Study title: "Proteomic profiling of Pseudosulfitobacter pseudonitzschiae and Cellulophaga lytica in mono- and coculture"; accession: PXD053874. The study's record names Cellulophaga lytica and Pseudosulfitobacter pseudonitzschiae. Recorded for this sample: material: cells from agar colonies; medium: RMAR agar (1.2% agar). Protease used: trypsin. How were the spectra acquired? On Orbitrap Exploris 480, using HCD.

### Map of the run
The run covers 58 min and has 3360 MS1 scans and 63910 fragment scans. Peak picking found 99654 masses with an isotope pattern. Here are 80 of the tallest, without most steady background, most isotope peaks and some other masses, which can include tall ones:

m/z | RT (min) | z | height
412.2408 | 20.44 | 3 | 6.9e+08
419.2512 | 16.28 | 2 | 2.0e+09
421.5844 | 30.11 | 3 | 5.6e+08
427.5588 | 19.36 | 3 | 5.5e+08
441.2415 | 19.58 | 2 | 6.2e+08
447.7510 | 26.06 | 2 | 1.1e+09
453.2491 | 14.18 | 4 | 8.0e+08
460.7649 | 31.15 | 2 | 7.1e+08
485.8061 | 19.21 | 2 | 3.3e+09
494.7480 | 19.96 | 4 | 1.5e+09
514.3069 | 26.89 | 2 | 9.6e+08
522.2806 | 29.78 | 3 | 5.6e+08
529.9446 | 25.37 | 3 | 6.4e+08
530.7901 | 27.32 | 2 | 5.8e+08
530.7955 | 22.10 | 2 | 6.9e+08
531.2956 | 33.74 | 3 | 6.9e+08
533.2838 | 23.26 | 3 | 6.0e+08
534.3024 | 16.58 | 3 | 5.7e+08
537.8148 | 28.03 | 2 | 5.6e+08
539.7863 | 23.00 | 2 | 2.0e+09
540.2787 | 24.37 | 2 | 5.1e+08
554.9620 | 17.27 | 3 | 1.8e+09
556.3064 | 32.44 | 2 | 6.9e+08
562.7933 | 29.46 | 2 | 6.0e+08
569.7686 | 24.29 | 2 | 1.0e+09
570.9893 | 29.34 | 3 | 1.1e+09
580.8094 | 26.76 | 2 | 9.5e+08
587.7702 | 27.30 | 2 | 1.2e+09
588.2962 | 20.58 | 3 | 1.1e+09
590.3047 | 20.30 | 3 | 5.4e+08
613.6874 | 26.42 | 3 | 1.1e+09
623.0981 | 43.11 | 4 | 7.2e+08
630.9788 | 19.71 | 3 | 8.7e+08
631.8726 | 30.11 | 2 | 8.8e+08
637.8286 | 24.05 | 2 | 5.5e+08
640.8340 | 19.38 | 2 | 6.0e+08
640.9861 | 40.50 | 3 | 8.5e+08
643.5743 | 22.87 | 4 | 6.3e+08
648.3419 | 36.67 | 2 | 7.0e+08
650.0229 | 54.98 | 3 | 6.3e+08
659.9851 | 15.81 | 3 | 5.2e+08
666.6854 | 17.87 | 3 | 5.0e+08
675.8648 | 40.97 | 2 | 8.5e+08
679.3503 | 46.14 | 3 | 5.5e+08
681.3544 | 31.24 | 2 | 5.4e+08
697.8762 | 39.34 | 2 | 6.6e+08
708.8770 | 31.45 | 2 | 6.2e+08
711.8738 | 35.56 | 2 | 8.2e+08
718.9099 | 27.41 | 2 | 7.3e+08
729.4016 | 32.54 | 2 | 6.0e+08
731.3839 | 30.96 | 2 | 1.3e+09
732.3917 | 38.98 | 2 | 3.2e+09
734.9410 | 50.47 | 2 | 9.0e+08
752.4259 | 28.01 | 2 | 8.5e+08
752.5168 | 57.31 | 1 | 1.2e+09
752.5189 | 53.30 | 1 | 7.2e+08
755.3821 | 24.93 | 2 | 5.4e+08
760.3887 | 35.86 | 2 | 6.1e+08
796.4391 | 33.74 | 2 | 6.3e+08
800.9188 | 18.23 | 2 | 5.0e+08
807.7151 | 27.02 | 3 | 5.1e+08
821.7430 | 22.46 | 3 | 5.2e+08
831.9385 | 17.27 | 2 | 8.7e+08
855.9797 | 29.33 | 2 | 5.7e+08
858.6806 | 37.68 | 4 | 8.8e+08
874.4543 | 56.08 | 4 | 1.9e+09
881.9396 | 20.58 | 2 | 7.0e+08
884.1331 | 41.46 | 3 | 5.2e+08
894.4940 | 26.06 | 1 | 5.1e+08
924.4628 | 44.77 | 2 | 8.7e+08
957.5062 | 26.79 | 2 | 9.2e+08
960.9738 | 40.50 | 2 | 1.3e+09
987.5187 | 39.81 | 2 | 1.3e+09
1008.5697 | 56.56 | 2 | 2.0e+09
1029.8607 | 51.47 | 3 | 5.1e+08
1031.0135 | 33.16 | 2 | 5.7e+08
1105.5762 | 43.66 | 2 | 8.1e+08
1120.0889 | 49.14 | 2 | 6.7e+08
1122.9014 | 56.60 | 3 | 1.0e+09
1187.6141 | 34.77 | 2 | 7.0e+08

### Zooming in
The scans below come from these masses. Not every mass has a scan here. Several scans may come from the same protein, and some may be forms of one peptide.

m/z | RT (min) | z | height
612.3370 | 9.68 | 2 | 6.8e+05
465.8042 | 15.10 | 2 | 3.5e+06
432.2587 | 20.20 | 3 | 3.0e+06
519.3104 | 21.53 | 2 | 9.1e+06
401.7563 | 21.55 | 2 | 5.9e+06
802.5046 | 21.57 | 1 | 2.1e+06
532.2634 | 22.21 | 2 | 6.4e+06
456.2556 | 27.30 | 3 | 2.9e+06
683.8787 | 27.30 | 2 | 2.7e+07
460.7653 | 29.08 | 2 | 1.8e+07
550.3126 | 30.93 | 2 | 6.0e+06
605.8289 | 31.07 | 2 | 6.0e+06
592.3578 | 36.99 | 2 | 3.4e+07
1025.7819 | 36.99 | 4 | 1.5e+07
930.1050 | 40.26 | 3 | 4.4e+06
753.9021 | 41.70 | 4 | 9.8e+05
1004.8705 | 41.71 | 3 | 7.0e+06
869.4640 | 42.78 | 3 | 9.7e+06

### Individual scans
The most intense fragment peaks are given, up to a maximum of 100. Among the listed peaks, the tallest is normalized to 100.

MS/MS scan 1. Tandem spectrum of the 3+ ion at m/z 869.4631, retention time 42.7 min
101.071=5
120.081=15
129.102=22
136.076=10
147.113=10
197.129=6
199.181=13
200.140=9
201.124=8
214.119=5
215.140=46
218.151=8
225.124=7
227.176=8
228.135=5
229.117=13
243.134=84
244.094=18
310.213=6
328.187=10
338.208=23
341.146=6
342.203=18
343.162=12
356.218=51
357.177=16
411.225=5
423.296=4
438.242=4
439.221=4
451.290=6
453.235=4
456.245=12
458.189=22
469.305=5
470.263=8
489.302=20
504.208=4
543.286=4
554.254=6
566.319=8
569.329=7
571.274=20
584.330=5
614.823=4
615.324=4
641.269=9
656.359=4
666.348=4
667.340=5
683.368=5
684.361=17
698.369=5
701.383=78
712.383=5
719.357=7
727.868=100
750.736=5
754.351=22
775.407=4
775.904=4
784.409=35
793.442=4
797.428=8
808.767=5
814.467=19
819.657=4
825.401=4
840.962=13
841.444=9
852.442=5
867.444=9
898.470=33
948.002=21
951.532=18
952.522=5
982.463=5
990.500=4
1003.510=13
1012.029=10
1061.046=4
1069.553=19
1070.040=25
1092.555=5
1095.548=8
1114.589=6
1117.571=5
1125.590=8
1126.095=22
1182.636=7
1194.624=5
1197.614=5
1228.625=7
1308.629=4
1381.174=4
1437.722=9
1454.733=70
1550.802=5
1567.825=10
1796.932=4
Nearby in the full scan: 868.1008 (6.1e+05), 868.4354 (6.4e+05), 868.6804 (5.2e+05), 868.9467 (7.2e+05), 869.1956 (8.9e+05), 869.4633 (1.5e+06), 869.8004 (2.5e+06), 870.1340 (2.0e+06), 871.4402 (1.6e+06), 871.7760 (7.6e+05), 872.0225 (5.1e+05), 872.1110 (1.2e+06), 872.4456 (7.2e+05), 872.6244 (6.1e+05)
Best candidate: ELLLDQVDILPENYHIPDGTLAK
Match confidence: 0.99
From: Glucosamine-6-phosphate deaminase (Celly_2044, F0RDV5)
Peak labels:
m/z 147.113: y1
m/z 218.151: y2
m/z 489.302: y5
m/z 701.383: y7
m/z 814.467: y8
m/z 951.532: y9
m/z 1114.589: y10
m/z 1228.625: y11
m/z 614.823: y11++
m/z 1454.733: y13
m/z 727.868: y13++
m/z 1567.825: y14
m/z 784.409: y14++
m/z 840.962: y15++
m/z 898.470: y16++
m/z 948.002: y17++
m/z 1012.029: y18++
m/z 1069.553: y19++
m/z 1126.095: y20++
m/z 1182.636: y21++
m/z 243.134: b2
m/z 356.218: b3
m/z 469.305: b4
m/z 584.330: b5
m/z 712.383: b6
m/z 129.102: y1-H2O
m/z 200.140: y2-H2O
m/z 201.124: y2-NH3
m/z 683.368: y7-H2O
m/z 684.361: y7-NH3
m/z 797.428: y8-NH3
m/z 1437.722: y13-NH3
m/z 719.357: y13-NH3++
m/z 1550.802: y14-NH3
m/z 775.407: y14-H2O++
m/z 775.904: y14-NH3++
m/z 1003.510: y18-NH3++
m/z 1061.046: y19-NH3++
m/z 1117.571: y20-NH3++
m/z 225.124: b2-H2O
m/z 338.208: b3-H2O
m/z 451.290: b4-H2O
m/z 566.319: b5-H2O
m/z 793.442: b7-H2O
m/z 215.140: a2
m/z 199.181: int LL-CO
m/z 227.176: int LL
m/z 228.135: int QV
m/z 229.117: int LD
m/z 244.094: int DQ
m/z 328.187: int VDI
m/z 341.146: int PEN
m/z 342.203: int LLD
m/z 343.162: int DQV
m/z 357.177: int LDQ
m/z 456.245: int LDQV
m/z 458.189: int DQVD
m/z 470.263: int LLDQ
m/z 504.208: int PENY
m/z 641.269: int PENYH
m/z 754.351: int PENYHI
m/z 101.071: imm Q
m/z 136.076: imm Y
m/z 615.324: y11++ 13C

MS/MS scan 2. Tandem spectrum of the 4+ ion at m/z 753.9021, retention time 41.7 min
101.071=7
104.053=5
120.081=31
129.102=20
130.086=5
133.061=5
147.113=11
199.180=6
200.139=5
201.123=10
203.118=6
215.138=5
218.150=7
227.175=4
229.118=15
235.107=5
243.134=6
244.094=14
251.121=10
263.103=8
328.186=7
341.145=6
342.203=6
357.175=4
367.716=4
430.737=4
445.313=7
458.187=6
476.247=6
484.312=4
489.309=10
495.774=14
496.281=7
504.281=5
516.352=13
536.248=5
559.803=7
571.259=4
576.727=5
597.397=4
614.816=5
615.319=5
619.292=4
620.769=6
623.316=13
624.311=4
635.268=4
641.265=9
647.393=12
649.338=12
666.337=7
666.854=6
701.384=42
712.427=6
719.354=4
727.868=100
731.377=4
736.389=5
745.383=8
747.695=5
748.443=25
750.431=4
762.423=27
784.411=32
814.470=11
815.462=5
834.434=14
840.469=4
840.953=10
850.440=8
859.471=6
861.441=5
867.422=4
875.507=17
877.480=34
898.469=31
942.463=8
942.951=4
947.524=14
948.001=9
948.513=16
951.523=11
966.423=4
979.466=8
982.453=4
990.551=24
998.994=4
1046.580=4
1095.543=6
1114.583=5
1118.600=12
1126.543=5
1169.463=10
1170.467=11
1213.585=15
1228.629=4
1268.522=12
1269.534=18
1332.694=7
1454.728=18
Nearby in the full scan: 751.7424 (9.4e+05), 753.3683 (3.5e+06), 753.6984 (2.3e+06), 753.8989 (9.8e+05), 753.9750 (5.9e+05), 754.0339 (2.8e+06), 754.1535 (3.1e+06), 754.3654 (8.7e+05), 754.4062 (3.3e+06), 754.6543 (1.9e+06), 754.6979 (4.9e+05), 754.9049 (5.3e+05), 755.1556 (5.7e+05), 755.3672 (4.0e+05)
Against scan 1, the neutral mass is about 406.21 Da heavier. Recurring here: that scan's y11, y11++, y13, y13++, y14++, y15++, y16++ and y17++. Shifted by that mass: that scan's b2 to 649.338 (b5 here), b3 to 762.423 (b6 here), b4 to 875.507 (b7 here), b5 to 990.551 (b8 here), b6 to 1118.600 (b9 here).
Best candidate: FMKELLLDQVDILPENYHIPDGTLAK
Match confidence: 0.99
From: Glucosamine-6-phosphate deaminase (Celly_2044, F0RDV5)
Peak labels:
m/z 147.113: y1
m/z 218.150: y2
m/z 489.309: y5
m/z 701.384: y7
m/z 814.470: y8
m/z 951.523: y9
m/z 1114.583: y10
m/z 1228.629: y11
m/z 614.816: y11++
m/z 1454.728: y13
m/z 727.868: y13++
m/z 784.411: y14++
m/z 840.953: y15++
m/z 898.469: y16++
m/z 948.001: y17++
m/z 536.248: b4
m/z 649.338: b5
m/z 762.423: b6
m/z 875.507: b7
m/z 990.551: b8
m/z 495.774: b8++
m/z 1118.600: b9
m/z 559.803: b9++
m/z 1332.694: b11
m/z 666.854: b11++
m/z 129.102: y1-H2O
m/z 130.086: y1-NH3
m/z 200.139: y2-H2O
m/z 201.123: y2-NH3
m/z 719.354: y13-NH3++
m/z 251.121: a2
m/z 199.180: int LL-CO
m/z 215.138: int TL
m/z 227.175: int LL
m/z 229.118: int LD
m/z 243.134: int EL
m/z 244.094: int DQ
m/z 328.186: int VDI
m/z 341.145: int PEN
m/z 342.203: int LLD
m/z 357.175: int LDQ
m/z 458.187: int DQVD
m/z 484.312: int KELL
m/z 641.265: int PENYH
m/z 101.071: imm Q
m/z 104.053: imm M
m/z 120.081: imm F
m/z 615.319: y11++ 13C

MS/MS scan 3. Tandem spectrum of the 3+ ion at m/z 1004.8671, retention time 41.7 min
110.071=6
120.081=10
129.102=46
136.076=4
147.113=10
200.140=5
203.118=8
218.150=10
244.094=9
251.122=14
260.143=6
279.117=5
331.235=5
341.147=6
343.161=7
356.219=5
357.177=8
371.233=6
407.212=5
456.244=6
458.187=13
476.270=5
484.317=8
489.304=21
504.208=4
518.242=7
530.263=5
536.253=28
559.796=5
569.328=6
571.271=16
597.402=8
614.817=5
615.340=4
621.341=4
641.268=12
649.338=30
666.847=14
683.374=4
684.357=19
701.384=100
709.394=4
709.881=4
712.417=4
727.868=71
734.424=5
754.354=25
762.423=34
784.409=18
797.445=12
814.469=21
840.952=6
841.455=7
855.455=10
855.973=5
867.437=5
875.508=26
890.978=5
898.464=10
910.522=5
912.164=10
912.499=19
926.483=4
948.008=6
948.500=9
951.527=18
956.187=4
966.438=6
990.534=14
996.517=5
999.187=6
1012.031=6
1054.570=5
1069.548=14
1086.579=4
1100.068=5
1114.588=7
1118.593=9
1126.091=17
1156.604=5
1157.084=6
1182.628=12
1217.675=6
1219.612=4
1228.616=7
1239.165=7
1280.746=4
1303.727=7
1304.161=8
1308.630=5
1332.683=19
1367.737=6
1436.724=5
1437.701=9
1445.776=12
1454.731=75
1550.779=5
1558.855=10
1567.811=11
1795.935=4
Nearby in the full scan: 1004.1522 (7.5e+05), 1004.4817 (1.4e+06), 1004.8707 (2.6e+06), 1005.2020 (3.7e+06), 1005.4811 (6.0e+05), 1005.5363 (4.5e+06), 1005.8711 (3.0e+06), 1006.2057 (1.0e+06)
The same neutral mass as scan 2, in a different charge state and at about the same time. The peaks in common include scan 2's y10, y11++, y13, y13++, y14++, y15++, y16++ and y17++.
Best candidate: FMKELLLDQVDILPENYHIPDGTLAK
Match confidence: 0.99
From: Glucosamine-6-phosphate deaminase (Celly_2044, F0RDV5)
Peak labels:
m/z 147.113: y1
m/z 218.150: y2
m/z 331.235: y3
m/z 489.304: y5
m/z 701.384: y7
m/z 814.469: y8
m/z 951.527: y9
m/z 476.270: y9++
m/z 1114.588: y10
m/z 614.817: y11++
m/z 1454.731: y13
m/z 727.868: y13++
m/z 1567.811: y14
m/z 784.409: y14++
m/z 840.952: y15++
m/z 1795.935: y16
m/z 898.464: y16++
m/z 948.008: y17++
m/z 1012.031: y18++
m/z 1069.548: y19++
m/z 1126.091: y20++
m/z 1182.628: y21++
m/z 1239.165: y22++
m/z 1367.737: y24++
m/z 912.164: y24+++
m/z 279.117: b2
m/z 407.212: b3
m/z 536.253: b4
m/z 649.338: b5
m/z 762.423: b6
m/z 875.508: b7
m/z 990.534: b8
m/z 1118.593: b9
m/z 559.796: b9++
m/z 1332.683: b11
m/z 666.847: b11++
m/z 1445.776: b12
m/z 1558.855: b13
m/z 1100.068: b18++
m/z 1156.604: b19++
m/z 129.102: y1-H2O
m/z 200.140: y2-H2O
m/z 683.374: y7-H2O
m/z 684.357: y7-NH3
m/z 797.445: y8-NH3
m/z 1436.724: y13-H2O
m/z 1437.701: y13-NH3
m/z 1550.779: y14-NH3
m/z 518.242: b4-H2O
m/z 251.122: a2
m/z 621.341: a5
m/z 734.424: a6
m/z 999.187: parent-NH3+++
m/z 244.094: int DQ
m/z 260.143: int MK
m/z 341.147: int PEN
m/z 343.161: int DQV
m/z 356.219: int ELL
m/z 357.177: int LDQ
m/z 456.244: int LDQV
m/z 458.187: int DQVD
m/z 484.317: int KELL
m/z 504.208: int PENY
m/z 641.268: int PENYH
m/z 754.354: int PENYHI
m/z 110.071: imm H
m/z 120.081: imm F
m/z 136.076: imm Y
m/z 841.455: y15++ 13C
m/z 912.499: y24+++ 13C

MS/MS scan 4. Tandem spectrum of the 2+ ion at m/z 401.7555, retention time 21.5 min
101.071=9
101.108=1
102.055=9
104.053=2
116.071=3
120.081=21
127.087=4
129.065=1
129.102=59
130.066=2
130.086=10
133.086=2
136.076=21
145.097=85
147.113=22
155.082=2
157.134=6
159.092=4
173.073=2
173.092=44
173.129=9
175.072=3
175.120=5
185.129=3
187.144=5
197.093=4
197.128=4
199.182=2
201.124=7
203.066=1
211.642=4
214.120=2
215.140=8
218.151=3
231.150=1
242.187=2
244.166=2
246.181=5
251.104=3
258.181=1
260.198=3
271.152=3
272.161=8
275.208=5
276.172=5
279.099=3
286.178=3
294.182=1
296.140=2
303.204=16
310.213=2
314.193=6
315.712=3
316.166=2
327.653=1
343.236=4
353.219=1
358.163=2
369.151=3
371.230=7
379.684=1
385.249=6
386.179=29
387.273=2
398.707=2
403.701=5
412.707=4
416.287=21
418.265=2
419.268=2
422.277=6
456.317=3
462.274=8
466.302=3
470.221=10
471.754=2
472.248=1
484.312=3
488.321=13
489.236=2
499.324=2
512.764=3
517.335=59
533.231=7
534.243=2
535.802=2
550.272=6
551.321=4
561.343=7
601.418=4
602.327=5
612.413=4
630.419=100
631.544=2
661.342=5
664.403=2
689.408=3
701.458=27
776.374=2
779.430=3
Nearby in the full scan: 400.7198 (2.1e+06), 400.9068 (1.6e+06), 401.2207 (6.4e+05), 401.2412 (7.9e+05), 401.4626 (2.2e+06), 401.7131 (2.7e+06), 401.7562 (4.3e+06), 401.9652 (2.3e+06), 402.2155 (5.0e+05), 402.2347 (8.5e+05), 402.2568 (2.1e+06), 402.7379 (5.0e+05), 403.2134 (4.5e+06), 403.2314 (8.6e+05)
Best candidate: TAITLGVK
Match confidence: 0.99
From: Glucosamine-6-phosphate deaminase (Celly_2044, F0RDV5)
Peak labels:
m/z 147.113: y1
m/z 246.181: y2
m/z 303.204: y3
m/z 416.287: y4
m/z 517.335: y5
m/z 630.419: y6
m/z 315.712: y6++
m/z 701.458: y7
m/z 173.092: b2
m/z 286.178: b3
m/z 129.102: y1-H2O
m/z 130.086: y1-NH3
m/z 499.324: y5-H2O
m/z 612.413: y6-H2O
m/z 155.082: b2-H2O
m/z 145.097: a2
m/z 258.181: a3
m/z 157.134: int AI-CO
m/z 185.129: int AI
m/z 187.144: int IT-CO
m/z 197.128: int IT-H2O
m/z 215.140: int IT
m/z 272.161: int TLG
m/z 371.230: int TLGV
m/z 101.108: imm K

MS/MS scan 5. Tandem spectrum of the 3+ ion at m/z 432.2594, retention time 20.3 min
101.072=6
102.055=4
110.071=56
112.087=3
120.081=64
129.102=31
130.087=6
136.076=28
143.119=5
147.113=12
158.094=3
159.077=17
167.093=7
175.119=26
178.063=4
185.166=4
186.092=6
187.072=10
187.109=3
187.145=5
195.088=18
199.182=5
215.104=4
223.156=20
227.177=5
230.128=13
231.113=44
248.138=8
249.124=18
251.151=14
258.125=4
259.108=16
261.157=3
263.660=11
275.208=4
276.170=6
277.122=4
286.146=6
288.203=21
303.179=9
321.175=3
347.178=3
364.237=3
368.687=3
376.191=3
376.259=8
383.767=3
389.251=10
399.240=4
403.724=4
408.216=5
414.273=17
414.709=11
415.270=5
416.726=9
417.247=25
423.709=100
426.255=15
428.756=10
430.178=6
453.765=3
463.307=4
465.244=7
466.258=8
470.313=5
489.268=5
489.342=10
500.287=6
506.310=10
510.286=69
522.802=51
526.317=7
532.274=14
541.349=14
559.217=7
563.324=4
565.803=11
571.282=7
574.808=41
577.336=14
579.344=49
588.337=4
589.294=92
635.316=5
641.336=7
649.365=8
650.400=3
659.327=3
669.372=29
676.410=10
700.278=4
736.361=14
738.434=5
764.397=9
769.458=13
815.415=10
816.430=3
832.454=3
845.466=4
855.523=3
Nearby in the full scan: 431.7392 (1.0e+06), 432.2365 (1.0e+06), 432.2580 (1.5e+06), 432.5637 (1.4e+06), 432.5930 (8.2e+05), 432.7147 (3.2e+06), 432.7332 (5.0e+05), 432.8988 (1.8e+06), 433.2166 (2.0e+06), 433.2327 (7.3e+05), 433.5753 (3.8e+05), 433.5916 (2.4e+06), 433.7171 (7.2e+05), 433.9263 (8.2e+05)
Best candidate: TRLVALDHITR
Match confidence: 0.90
From: Glucosamine-6-phosphate deaminase (Celly_2044, F0RDV5)
Peak labels:
m/z 175.119: y1
m/z 276.170: y2
m/z 389.251: y3
m/z 526.317: y4
m/z 263.660: y4++
m/z 641.336: y5
m/z 321.175: y5++
m/z 470.313: b4
m/z 541.349: b5
m/z 769.458: b7
m/z 453.765: b8++
m/z 158.094: y1-NH3
m/z 426.255: parent-H2O+++
m/z 110.071: imm H
m/z 112.087: imm R-NH3

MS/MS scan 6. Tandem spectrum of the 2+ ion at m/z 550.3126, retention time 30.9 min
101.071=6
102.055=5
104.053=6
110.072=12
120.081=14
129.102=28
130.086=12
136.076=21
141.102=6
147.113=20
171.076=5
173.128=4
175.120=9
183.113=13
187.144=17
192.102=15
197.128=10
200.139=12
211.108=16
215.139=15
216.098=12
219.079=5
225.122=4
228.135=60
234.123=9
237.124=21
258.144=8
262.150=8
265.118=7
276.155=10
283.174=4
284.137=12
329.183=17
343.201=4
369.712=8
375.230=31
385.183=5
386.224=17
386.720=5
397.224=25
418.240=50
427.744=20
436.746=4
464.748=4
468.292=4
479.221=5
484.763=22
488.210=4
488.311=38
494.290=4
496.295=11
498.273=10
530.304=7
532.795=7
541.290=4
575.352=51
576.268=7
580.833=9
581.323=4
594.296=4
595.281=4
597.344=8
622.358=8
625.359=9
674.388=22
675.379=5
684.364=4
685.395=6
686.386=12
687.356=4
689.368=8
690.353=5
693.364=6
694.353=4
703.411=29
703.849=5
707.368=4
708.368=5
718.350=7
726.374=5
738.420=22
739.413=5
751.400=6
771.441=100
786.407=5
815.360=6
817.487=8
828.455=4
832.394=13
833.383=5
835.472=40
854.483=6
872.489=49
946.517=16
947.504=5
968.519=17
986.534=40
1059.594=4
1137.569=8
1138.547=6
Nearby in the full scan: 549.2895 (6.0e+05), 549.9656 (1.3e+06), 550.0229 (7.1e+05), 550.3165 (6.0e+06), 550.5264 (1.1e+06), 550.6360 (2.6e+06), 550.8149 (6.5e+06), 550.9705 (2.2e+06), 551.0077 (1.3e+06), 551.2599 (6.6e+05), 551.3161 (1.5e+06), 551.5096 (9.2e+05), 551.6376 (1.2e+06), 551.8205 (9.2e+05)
Best candidate: INTPWLVEK
Match confidence: 0.99
From: Glucosamine-6-phosphate deaminase (Celly_2044, F0RDV5)
Peak labels:
m/z 147.113: y1
m/z 276.155: y2
m/z 488.311: y4
m/z 674.388: y5
m/z 771.441: y6
m/z 386.224: y6++
m/z 872.489: y7
m/z 436.746: y7++
m/z 986.534: y8
m/z 228.135: b2
m/z 329.183: b3
m/z 129.102: y1-H2O
m/z 130.086: y1-NH3
m/z 258.144: y2-H2O
m/z 854.483: y7-H2O
m/z 427.744: y7-H2O++
m/z 968.519: y8-H2O
m/z 484.763: y8-H2O++
m/z 211.108: b2-NH3
m/z 708.368: b6-NH3
m/z 200.139: a2
m/z 216.098: int NT
m/z 397.224: int PWL
m/z 496.295: int PWLV
m/z 498.273: int TPWL
m/z 102.055: imm E

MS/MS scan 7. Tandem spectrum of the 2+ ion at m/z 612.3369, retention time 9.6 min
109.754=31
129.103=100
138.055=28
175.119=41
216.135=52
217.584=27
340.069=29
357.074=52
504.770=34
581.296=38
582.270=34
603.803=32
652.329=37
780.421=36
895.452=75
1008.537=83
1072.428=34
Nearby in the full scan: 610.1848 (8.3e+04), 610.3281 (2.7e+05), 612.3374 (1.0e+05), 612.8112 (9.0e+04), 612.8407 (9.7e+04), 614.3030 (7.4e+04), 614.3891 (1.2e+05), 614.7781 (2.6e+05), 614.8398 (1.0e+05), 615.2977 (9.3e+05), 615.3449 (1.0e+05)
Best candidate: SKIDKATGFEK
Match confidence: 0.99
From: Glucosamine-6-phosphate deaminase (Celly_2044, F0RDV5)
Peak labels:
m/z 581.296: y5
m/z 652.329: y6
m/z 780.421: y7
m/z 895.452: y8
m/z 1008.537: y9
m/z 504.770: y9++
m/z 216.135: b2
m/z 129.103: y1-H2O

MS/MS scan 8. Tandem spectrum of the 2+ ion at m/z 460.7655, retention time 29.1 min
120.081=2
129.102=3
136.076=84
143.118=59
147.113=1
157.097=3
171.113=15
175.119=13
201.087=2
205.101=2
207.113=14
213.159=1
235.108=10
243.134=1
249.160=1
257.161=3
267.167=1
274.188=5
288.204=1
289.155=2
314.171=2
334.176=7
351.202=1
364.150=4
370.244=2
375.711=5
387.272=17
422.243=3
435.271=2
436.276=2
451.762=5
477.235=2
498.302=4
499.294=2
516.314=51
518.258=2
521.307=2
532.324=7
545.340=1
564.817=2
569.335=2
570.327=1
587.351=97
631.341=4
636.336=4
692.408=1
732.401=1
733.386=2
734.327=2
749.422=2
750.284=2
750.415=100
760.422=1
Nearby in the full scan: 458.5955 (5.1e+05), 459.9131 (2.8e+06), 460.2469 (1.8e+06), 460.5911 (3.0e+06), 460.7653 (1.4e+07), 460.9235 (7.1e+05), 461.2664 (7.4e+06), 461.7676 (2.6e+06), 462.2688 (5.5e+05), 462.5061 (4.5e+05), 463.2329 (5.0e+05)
Best candidate: GLYAELVR
Match confidence: 0.99
From: Glucosamine-6-phosphate deaminase (Celly_2044, F0RDV5)
Peak labels:
m/z 175.119: y1
m/z 274.188: y2
m/z 387.272: y3
m/z 516.314: y4
m/z 587.351: y5
m/z 750.415: y6
m/z 375.711: y6++
m/z 171.113: b2
m/z 334.176: b3
m/z 257.161: y2-NH3
m/z 370.244: y3-NH3
m/z 498.302: y4-H2O
m/z 569.335: y5-H2O
m/z 570.327: y5-NH3
m/z 732.401: y6-H2O
m/z 733.386: y6-NH3
m/z 143.118: a2
m/z 451.762: parent-H2O++
m/z 201.087: int AE
m/z 207.113: int YA-CO
m/z 213.159: int LV
m/z 235.108: int YA
m/z 243.134: int EL
m/z 314.171: int AEL
m/z 364.150: int YAE
m/z 477.235: int LYAE
m/z 136.076: imm Y
Probably mixed in: KGTSSGLLDVAGFK [z=3] - y1 147.113, y3 351.202, y4 422.243, b6 518.258, y5 521.307, b7 631.341, y6 636.336, y7 749.422

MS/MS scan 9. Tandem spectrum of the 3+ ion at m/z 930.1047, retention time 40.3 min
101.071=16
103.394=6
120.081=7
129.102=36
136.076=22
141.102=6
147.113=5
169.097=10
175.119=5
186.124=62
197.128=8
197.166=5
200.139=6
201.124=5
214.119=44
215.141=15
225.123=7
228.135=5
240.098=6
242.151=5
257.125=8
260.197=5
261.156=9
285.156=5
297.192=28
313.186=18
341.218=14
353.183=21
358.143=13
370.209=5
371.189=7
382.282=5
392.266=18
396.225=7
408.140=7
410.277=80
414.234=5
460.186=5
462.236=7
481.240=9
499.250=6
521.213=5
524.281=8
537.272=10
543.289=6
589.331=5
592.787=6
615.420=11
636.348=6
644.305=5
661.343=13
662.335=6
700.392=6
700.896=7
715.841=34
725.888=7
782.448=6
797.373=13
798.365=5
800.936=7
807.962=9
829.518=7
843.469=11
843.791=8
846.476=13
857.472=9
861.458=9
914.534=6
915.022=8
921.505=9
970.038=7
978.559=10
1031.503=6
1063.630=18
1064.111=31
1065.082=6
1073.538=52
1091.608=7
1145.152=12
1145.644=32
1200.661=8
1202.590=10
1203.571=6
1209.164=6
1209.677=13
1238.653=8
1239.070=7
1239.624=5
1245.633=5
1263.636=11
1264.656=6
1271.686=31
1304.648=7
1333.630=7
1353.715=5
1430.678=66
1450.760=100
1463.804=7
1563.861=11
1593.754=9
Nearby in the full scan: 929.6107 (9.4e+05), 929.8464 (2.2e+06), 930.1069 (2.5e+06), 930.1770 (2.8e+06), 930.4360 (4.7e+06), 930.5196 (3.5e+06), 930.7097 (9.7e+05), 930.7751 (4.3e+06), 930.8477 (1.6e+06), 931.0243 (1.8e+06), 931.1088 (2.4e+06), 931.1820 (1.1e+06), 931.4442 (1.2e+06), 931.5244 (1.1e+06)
Best candidate: NVVTFNLDEYYPMEPDSIHSYVR
Match confidence: 0.99
From: Glucosamine-6-phosphate deaminase (Celly_2044, F0RDV5)
Peak labels:
m/z 175.119: y1
m/z 524.281: y4
m/z 661.343: y5
m/z 861.458: y7
m/z 1073.538: y9
m/z 537.272: y9++
m/z 1202.590: y10
m/z 1333.630: y11
m/z 1430.678: y12
m/z 715.841: y12++
m/z 1593.754: y13
m/z 797.373: y13++
m/z 214.119: b2
m/z 313.186: b3
m/z 414.234: b4
m/z 592.787: y10-H2O++
m/z 396.225: b4-H2O
m/z 543.289: b5-H2O
m/z 186.124: a2
m/z 358.143: int PME
m/z 408.140: int DEY
m/z 462.236: int VTFN
m/z 120.081: imm F
m/z 136.076: imm Y

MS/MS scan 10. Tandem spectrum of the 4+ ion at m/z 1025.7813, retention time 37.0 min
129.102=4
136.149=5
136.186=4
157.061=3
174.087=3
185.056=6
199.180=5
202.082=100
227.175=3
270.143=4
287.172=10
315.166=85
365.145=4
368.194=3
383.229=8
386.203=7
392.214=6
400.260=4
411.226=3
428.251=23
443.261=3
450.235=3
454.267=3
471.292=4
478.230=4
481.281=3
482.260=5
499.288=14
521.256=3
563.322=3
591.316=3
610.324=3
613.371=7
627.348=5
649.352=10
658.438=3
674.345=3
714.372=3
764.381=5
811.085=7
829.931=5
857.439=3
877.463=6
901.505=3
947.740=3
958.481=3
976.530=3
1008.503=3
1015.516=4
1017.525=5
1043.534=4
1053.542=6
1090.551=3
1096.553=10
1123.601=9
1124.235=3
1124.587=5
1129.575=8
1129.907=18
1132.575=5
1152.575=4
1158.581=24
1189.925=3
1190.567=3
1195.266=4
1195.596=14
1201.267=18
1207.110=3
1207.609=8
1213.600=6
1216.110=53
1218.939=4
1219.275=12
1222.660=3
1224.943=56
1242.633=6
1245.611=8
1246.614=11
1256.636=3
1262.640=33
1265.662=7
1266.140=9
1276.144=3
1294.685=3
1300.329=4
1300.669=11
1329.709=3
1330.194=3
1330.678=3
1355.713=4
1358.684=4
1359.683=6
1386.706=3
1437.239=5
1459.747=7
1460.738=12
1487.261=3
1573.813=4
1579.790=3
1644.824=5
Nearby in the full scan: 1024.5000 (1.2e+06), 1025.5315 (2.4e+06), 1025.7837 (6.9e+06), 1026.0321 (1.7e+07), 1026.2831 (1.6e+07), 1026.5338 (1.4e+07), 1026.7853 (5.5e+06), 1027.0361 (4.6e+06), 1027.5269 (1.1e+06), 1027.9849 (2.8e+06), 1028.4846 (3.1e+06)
Best candidate: SNIIAQSVEGEVTNKVPASFLQEHNNAVFVLDKESASK
Match confidence: 0.99
From: Glucosamine-6-phosphate deaminase (Celly_2044, F0RDV5)
Peak labels:
m/z 392.214: y4
m/z 521.256: y5
m/z 649.352: y6
m/z 764.381: y7
m/z 877.463: y8
m/z 976.530: y9
m/z 1123.601: y10
m/z 1222.660: y11
m/z 829.931: y15++
m/z 958.481: y17++
m/z 1216.110: y22++
m/z 811.085: y22+++
m/z 1265.662: y23++
m/z 1329.709: y24++
m/z 1386.706: y25++
m/z 1437.239: y26++
m/z 1579.790: y29++
m/z 1053.542: y29+++
m/z 1096.553: y30+++
m/z 1129.575: y31+++
m/z 1158.581: y32+++
m/z 1201.267: y33+++
m/z 1224.943: y34+++
m/z 1262.640: y35+++
m/z 1300.329: y36+++
m/z 202.082: b2
m/z 315.166: b3
m/z 428.251: b4
m/z 499.288: b5
m/z 627.348: b6
m/z 714.372: b7
m/z 129.102: y1-H2O
m/z 1207.110: y22-H2O++
m/z 1207.609: y22-NH3++
m/z 1256.636: y23-H2O++
m/z 185.056: b2-NH3
m/z 411.226: b4-NH3
m/z 481.281: b5-H2O
m/z 482.260: b5-NH3
m/z 610.324: b6-NH3
m/z 174.087: a2
m/z 287.172: a3
m/z 471.292: a5
m/z 199.180: int II-CO
m/z 227.175: int II
m/z 386.203: int AQSV
m/z 443.261: int VTNK
m/z 1129.907: y31+++ 13C
m/z 1300.669: y36+++ 13C

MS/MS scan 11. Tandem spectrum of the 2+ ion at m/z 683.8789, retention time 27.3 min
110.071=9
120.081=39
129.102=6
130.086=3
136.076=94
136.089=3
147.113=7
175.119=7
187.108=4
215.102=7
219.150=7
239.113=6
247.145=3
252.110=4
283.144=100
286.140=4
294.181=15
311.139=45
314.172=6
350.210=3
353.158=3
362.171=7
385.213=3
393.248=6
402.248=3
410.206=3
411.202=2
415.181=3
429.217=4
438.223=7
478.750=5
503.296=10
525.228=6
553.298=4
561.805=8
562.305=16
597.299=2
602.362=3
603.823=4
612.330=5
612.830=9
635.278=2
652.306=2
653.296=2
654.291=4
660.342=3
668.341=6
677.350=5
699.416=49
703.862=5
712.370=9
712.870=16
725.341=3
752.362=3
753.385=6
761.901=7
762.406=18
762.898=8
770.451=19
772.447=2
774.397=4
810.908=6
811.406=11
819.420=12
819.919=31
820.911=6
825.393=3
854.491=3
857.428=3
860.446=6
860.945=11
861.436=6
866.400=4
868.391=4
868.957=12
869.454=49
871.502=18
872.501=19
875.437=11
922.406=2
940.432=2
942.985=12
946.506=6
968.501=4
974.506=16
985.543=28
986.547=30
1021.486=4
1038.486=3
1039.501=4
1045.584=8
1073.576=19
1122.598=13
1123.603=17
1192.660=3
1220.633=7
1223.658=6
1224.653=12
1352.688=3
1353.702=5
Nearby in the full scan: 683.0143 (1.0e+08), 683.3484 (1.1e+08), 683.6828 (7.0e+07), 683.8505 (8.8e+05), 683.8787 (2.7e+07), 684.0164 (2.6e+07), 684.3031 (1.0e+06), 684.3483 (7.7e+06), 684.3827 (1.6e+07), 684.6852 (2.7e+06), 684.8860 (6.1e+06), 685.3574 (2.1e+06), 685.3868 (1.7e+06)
Best candidate: RFENINTVVFK
Match confidence: 0.90
From: Glucosamine-6-phosphate deaminase (Celly_2044, F0RDV5)
Peak labels:
m/z 147.113: y1
m/z 294.181: y2
m/z 393.248: y3
m/z 660.342: b5
m/z 774.397: b6
m/z 875.437: b7
m/z 438.223: b7++
m/z 974.506: b8
m/z 1073.576: b9
m/z 1220.633: b10
m/z 129.102: y1-H2O
m/z 130.086: y1-NH3
m/z 857.428: b7-H2O
m/z 429.217: b7-H2O++
m/z 478.750: b8-H2O++
m/z 946.506: a8
m/z 1045.584: a9
m/z 120.081: imm F
Probably mixed in: YFVDVAETHNTAPVTNLR [z=3] - y1 175.119, b2 311.139, y3 402.248, b3 410.206, y4 503.296, y5 602.362, y6 699.416, y7 770.451, y8 871.502, y9 985.543, y10 1122.598, y11 1223.658, y12 1352.688

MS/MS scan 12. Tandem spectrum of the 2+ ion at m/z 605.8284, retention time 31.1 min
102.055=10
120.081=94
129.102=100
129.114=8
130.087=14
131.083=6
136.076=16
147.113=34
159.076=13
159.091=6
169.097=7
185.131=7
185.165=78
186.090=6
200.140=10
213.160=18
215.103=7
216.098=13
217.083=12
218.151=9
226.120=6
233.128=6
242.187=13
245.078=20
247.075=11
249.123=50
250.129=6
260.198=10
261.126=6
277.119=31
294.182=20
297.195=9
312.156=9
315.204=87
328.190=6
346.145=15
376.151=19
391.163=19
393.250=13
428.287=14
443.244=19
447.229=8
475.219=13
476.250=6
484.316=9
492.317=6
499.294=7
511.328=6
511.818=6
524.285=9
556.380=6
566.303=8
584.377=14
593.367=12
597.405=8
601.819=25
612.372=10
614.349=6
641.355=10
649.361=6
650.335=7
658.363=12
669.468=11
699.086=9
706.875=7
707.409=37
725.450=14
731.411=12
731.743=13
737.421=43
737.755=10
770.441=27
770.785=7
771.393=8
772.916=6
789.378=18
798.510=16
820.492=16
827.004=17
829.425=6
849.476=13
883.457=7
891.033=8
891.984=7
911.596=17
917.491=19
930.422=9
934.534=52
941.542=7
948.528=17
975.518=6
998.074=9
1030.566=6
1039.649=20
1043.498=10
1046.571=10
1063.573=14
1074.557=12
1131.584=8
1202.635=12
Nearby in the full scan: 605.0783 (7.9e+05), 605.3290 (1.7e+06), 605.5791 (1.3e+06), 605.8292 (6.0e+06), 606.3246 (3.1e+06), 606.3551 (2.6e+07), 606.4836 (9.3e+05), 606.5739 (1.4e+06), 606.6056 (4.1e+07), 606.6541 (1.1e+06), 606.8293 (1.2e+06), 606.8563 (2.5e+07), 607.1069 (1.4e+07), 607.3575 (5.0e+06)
Against scan 11, the neutral mass is about 156.10 Da lighter. Recurring here: scan 11's y1, y2 and y3.
Best candidate: FENINTVVFK
Match confidence: 0.99
From: Glucosamine-6-phosphate deaminase (Celly_2044, F0RDV5)
Peak labels:
m/z 147.113: y1
m/z 294.182: y2
m/z 393.250: y3
m/z 492.317: y4
m/z 593.367: y5
m/z 707.409: y6
m/z 820.492: y7
m/z 934.534: y8
m/z 1063.573: y9
m/z 277.119: b2
m/z 391.163: b3
m/z 129.102: y1-H2O
m/z 130.087: y1-NH3
m/z 249.123: a2
m/z 102.055: imm E
m/z 120.081: imm F

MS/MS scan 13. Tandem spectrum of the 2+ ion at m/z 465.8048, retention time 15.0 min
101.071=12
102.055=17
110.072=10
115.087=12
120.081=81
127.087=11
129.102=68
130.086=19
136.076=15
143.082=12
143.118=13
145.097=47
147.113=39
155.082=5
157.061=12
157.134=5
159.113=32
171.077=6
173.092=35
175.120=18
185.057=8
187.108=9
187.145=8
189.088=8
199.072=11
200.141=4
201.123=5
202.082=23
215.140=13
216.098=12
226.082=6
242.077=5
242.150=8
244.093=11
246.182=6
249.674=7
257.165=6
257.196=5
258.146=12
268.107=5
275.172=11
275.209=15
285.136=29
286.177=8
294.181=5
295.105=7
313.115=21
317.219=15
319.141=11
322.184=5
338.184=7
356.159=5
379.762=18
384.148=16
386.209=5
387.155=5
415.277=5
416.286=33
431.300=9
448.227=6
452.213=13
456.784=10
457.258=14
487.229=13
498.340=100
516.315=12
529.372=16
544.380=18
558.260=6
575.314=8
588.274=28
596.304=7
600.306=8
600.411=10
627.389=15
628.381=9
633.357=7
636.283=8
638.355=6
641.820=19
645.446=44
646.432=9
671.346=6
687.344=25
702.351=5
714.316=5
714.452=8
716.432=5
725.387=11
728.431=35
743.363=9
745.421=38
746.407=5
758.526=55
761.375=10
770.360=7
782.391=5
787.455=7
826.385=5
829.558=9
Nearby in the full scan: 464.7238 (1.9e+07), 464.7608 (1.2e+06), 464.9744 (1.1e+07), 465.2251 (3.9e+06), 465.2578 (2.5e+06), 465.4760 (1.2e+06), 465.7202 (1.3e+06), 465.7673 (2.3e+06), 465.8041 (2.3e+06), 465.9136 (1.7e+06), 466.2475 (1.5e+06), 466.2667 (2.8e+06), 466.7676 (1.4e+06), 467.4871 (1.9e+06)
Against scan 4, this peptide measures about 128.10 Da heavier. Shared peaks include that scan's b2, b3 and y1. Shifted by that mass, divided by the ion's charge: that scan's y3 to 431.300 (y4 here), y4 to 544.380 (y5 here), y6 to 758.526 (y7 here), y6++ to 379.762 (y7++ here), y7 to 829.558 (y8 here).
Best candidate: TAITLGVKK
Match confidence: 0.99
From: Glucosamine-6-phosphate deaminase (Celly_2044, F0RDV5)
Peak labels:
m/z 147.113: y1
m/z 275.209: y2
m/z 431.300: y4
m/z 544.380: y5
m/z 758.526: y7
m/z 379.762: y7++
m/z 829.558: y8
m/z 415.277: y8++
m/z 173.092: b2
m/z 286.177: b3
m/z 129.102: y1-H2O
m/z 130.086: y1-NH3
m/z 257.196: y2-H2O
m/z 155.082: b2-H2O
m/z 145.097: a2

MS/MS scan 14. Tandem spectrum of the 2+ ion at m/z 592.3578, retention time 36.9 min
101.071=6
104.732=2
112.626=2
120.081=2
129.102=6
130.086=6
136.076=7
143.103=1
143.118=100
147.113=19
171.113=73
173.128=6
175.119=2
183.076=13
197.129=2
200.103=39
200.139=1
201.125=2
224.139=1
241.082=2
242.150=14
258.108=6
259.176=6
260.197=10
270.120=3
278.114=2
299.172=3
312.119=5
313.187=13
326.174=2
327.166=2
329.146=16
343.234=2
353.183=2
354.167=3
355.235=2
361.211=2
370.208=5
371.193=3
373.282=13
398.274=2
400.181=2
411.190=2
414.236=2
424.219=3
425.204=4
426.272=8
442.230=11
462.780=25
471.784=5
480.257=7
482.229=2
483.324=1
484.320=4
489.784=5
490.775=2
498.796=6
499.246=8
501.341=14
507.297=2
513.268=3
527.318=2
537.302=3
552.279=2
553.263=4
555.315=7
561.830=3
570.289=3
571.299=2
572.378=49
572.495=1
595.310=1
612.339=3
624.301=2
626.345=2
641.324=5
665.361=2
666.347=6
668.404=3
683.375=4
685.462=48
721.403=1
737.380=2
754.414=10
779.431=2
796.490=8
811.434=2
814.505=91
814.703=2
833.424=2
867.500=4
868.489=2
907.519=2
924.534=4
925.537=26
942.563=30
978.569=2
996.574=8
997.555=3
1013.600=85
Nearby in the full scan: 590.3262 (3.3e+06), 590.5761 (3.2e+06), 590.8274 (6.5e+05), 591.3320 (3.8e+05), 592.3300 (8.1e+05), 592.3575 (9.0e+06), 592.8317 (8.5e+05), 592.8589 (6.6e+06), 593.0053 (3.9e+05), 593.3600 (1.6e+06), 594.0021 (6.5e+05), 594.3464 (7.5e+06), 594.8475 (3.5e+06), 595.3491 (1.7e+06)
Best candidate: AVAQEIAQLIK
Match confidence: 0.99
From: Glucosamine-6-phosphate deaminase (Celly_2044, F0RDV5)
Peak labels:
m/z 147.113: y1
m/z 260.197: y2
m/z 373.282: y3
m/z 501.341: y4
m/z 572.378: y5
m/z 685.462: y6
m/z 343.234: y6++
m/z 814.505: y7
m/z 942.563: y8
m/z 471.784: y8++
m/z 1013.600: y9
m/z 171.113: b2
m/z 242.150: b3
m/z 370.208: b4
m/z 612.339: b6
m/z 683.375: b7
m/z 811.434: b8
m/z 129.102: y1-H2O
m/z 130.086: y1-NH3
m/z 796.490: y7-H2O
m/z 925.537: y8-NH3
m/z 462.780: y8-H2O++
m/z 996.574: y9-NH3
m/z 224.139: b3-H2O
m/z 353.183: b4-NH3
m/z 482.229: b5-NH3
m/z 595.310: b6-NH3
m/z 665.361: b7-H2O
m/z 666.347: b7-NH3
m/z 143.118: a2
m/z 200.103: int AQ
m/z 258.108: int QE
m/z 299.172: int VAQ
m/z 313.187: int IAQ
m/z 329.146: int AQE
m/z 355.235: int QLI
m/z 371.193: int QEI
m/z 426.272: int IAQL
m/z 442.230: int AQEI
m/z 101.071: imm Q

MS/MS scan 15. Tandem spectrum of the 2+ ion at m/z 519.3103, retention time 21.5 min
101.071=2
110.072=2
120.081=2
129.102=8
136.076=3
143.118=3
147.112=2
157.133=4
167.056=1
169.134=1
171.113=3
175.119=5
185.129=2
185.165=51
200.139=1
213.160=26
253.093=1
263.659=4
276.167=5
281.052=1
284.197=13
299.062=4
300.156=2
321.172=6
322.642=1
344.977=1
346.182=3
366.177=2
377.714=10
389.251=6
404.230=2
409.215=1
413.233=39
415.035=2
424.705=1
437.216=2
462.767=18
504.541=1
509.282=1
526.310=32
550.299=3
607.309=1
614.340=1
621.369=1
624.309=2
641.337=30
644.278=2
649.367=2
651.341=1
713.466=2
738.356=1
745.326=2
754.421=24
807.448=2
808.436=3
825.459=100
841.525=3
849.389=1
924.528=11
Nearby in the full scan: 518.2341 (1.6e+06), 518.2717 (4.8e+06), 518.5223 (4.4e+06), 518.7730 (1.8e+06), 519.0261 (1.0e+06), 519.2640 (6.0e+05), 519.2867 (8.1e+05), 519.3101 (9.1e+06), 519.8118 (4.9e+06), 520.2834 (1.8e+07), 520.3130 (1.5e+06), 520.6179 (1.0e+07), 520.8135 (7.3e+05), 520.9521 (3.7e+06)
Compared with scan 5, the neutral mass is about 257.15 Da lighter. Recurring here: scan 5's y1, y2, y3, y4, y4++, y5 and y5++. Moved by the same mass: that scan's b4 to 213.160 (b2 here), b5 to 284.197 (b3 here).
Best candidate: LVALDHITR
Match confidence: 0.99
From: Glucosamine-6-phosphate deaminase (Celly_2044, F0RDV5)
Peak labels:
m/z 175.119: y1
m/z 276.167: y2
m/z 389.251: y3
m/z 526.310: y4
m/z 263.659: y4++
m/z 641.337: y5
m/z 321.172: y5++
m/z 754.421: y6
m/z 377.714: y6++
m/z 825.459: y7
m/z 413.233: y7++
m/z 924.528: y8
m/z 462.767: y8++
m/z 213.160: b2
m/z 284.197: b3
m/z 649.367: b6
m/z 509.282: y4-NH3
m/z 624.309: y5-NH3
m/z 807.448: y7-H2O
m/z 808.436: y7-NH3
m/z 404.230: y7-H2O++
m/z 185.165: a2
m/z 621.369: a6
m/z 143.118: int VA-CO
m/z 157.133: int AL-CO
m/z 171.113: int VA
m/z 185.129: int AL
m/z 253.093: int DH
m/z 300.156: int ALD
m/z 366.177: int LDH
m/z 437.216: int ALDH
m/z 110.072: imm H

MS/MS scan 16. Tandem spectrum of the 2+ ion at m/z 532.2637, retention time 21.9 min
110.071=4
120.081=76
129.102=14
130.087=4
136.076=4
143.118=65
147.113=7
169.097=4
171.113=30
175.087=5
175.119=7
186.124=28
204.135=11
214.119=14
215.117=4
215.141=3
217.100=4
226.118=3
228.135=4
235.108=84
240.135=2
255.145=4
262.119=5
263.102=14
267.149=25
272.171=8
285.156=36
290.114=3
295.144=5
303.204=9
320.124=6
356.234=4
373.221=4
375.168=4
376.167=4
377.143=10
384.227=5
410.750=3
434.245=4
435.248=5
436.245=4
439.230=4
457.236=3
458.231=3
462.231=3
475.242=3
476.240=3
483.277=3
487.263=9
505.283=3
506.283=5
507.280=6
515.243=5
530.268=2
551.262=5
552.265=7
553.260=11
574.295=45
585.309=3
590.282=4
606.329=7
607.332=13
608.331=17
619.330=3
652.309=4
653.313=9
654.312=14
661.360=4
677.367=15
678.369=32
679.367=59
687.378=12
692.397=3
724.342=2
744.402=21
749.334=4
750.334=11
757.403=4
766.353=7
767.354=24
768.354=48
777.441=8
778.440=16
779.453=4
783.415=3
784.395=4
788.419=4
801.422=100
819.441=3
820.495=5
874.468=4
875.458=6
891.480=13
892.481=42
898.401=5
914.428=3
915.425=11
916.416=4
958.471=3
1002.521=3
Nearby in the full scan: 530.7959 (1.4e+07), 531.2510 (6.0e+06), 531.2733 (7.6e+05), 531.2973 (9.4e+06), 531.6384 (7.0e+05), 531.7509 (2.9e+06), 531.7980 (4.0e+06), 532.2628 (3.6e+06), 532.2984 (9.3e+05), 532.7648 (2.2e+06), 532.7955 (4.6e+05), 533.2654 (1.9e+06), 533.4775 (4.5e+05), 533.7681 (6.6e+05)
Best candidate: DFGGLSNTPR
Match confidence: 0.99
From: Glucosamine-6-phosphate deaminase (Celly_2044, F0RDV5)
Peak labels:
m/z 175.119: y1
m/z 272.171: y2
m/z 373.221: y3
m/z 487.263: y4
m/z 574.295: y5
m/z 687.378: y6
m/z 744.402: y7
m/z 801.422: y8
m/z 263.102: b2
m/z 320.124: b3
m/z 377.143: b4
m/z 255.145: y2-NH3
m/z 783.415: y8-H2O
m/z 784.395: y8-NH3
m/z 235.108: a2
m/z 228.135: int GGL
m/z 262.119: int FGG
m/z 120.081: imm F

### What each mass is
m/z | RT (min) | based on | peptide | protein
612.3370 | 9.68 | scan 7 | SKIDKATGFEK | Glucosamine-6-phosphate deaminase (F0RDV5)
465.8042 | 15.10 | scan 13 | TAITLGVKK | Glucosamine-6-phosphate deaminase (F0RDV5)
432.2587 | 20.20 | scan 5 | TRLVALDHITR | Glucosamine-6-phosphate deaminase (F0RDV5)
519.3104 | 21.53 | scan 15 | LVALDHITR | Glucosamine-6-phosphate deaminase (F0RDV5)
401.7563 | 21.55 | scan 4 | TAITLGVK | Glucosamine-6-phosphate deaminase (F0RDV5)
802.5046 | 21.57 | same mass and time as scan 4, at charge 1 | TAITLGVK | Glucosamine-6-phosphate deaminase (F0RDV5)
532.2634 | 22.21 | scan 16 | DFGGLSNTPR | Glucosamine-6-phosphate deaminase (F0RDV5)
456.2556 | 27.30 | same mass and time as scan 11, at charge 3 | RFENINTVVFK | Glucosamine-6-phosphate deaminase (F0RDV5)
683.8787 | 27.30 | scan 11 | RFENINTVVFK | Glucosamine-6-phosphate deaminase (F0RDV5)
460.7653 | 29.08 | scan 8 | GLYAELVR | Glucosamine-6-phosphate deaminase (F0RDV5)
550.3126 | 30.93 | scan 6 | INTPWLVEK | Glucosamine-6-phosphate deaminase (F0RDV5)
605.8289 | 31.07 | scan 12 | FENINTVVFK | Glucosamine-6-phosphate deaminase (F0RDV5)
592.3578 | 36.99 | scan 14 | AVAQEIAQLIK | Glucosamine-6-phosphate deaminase (F0RDV5)
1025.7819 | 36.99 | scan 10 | SNIIAQSVEGEVTNKVPASFLQEHNNAVFVLDKESASK | Glucosamine-6-phosphate deaminase (F0RDV5)
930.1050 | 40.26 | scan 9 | NVVTFNLDEYYPMEPDSIHSYVR | Glucosamine-6-phosphate deaminase (F0RDV5)
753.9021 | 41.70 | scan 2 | FMKELLLDQVDILPENYHIPDGTLAK | Glucosamine-6-phosphate deaminase (F0RDV5)
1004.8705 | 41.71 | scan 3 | FMKELLLDQVDILPENYHIPDGTLAK | Glucosamine-6-phosphate deaminase (F0RDV5)
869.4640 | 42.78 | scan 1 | ELLLDQVDILPENYHIPDGTLAK | Glucosamine-6-phosphate deaminase (F0RDV5)

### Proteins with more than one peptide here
- Scans 1, 2, 3, 4, 5, 6, 7, 8, 9, 10, 11, 12, 13, 14, 15 and 16: 15 peptides of Glucosamine-6-phosphate deaminase (Celly_2044, F0RDV5). These scans cover residues 4-25, 33-43, 64-71, 82-130, 176-186, 192-210, 227-264 and 268-276 of its 642 residues.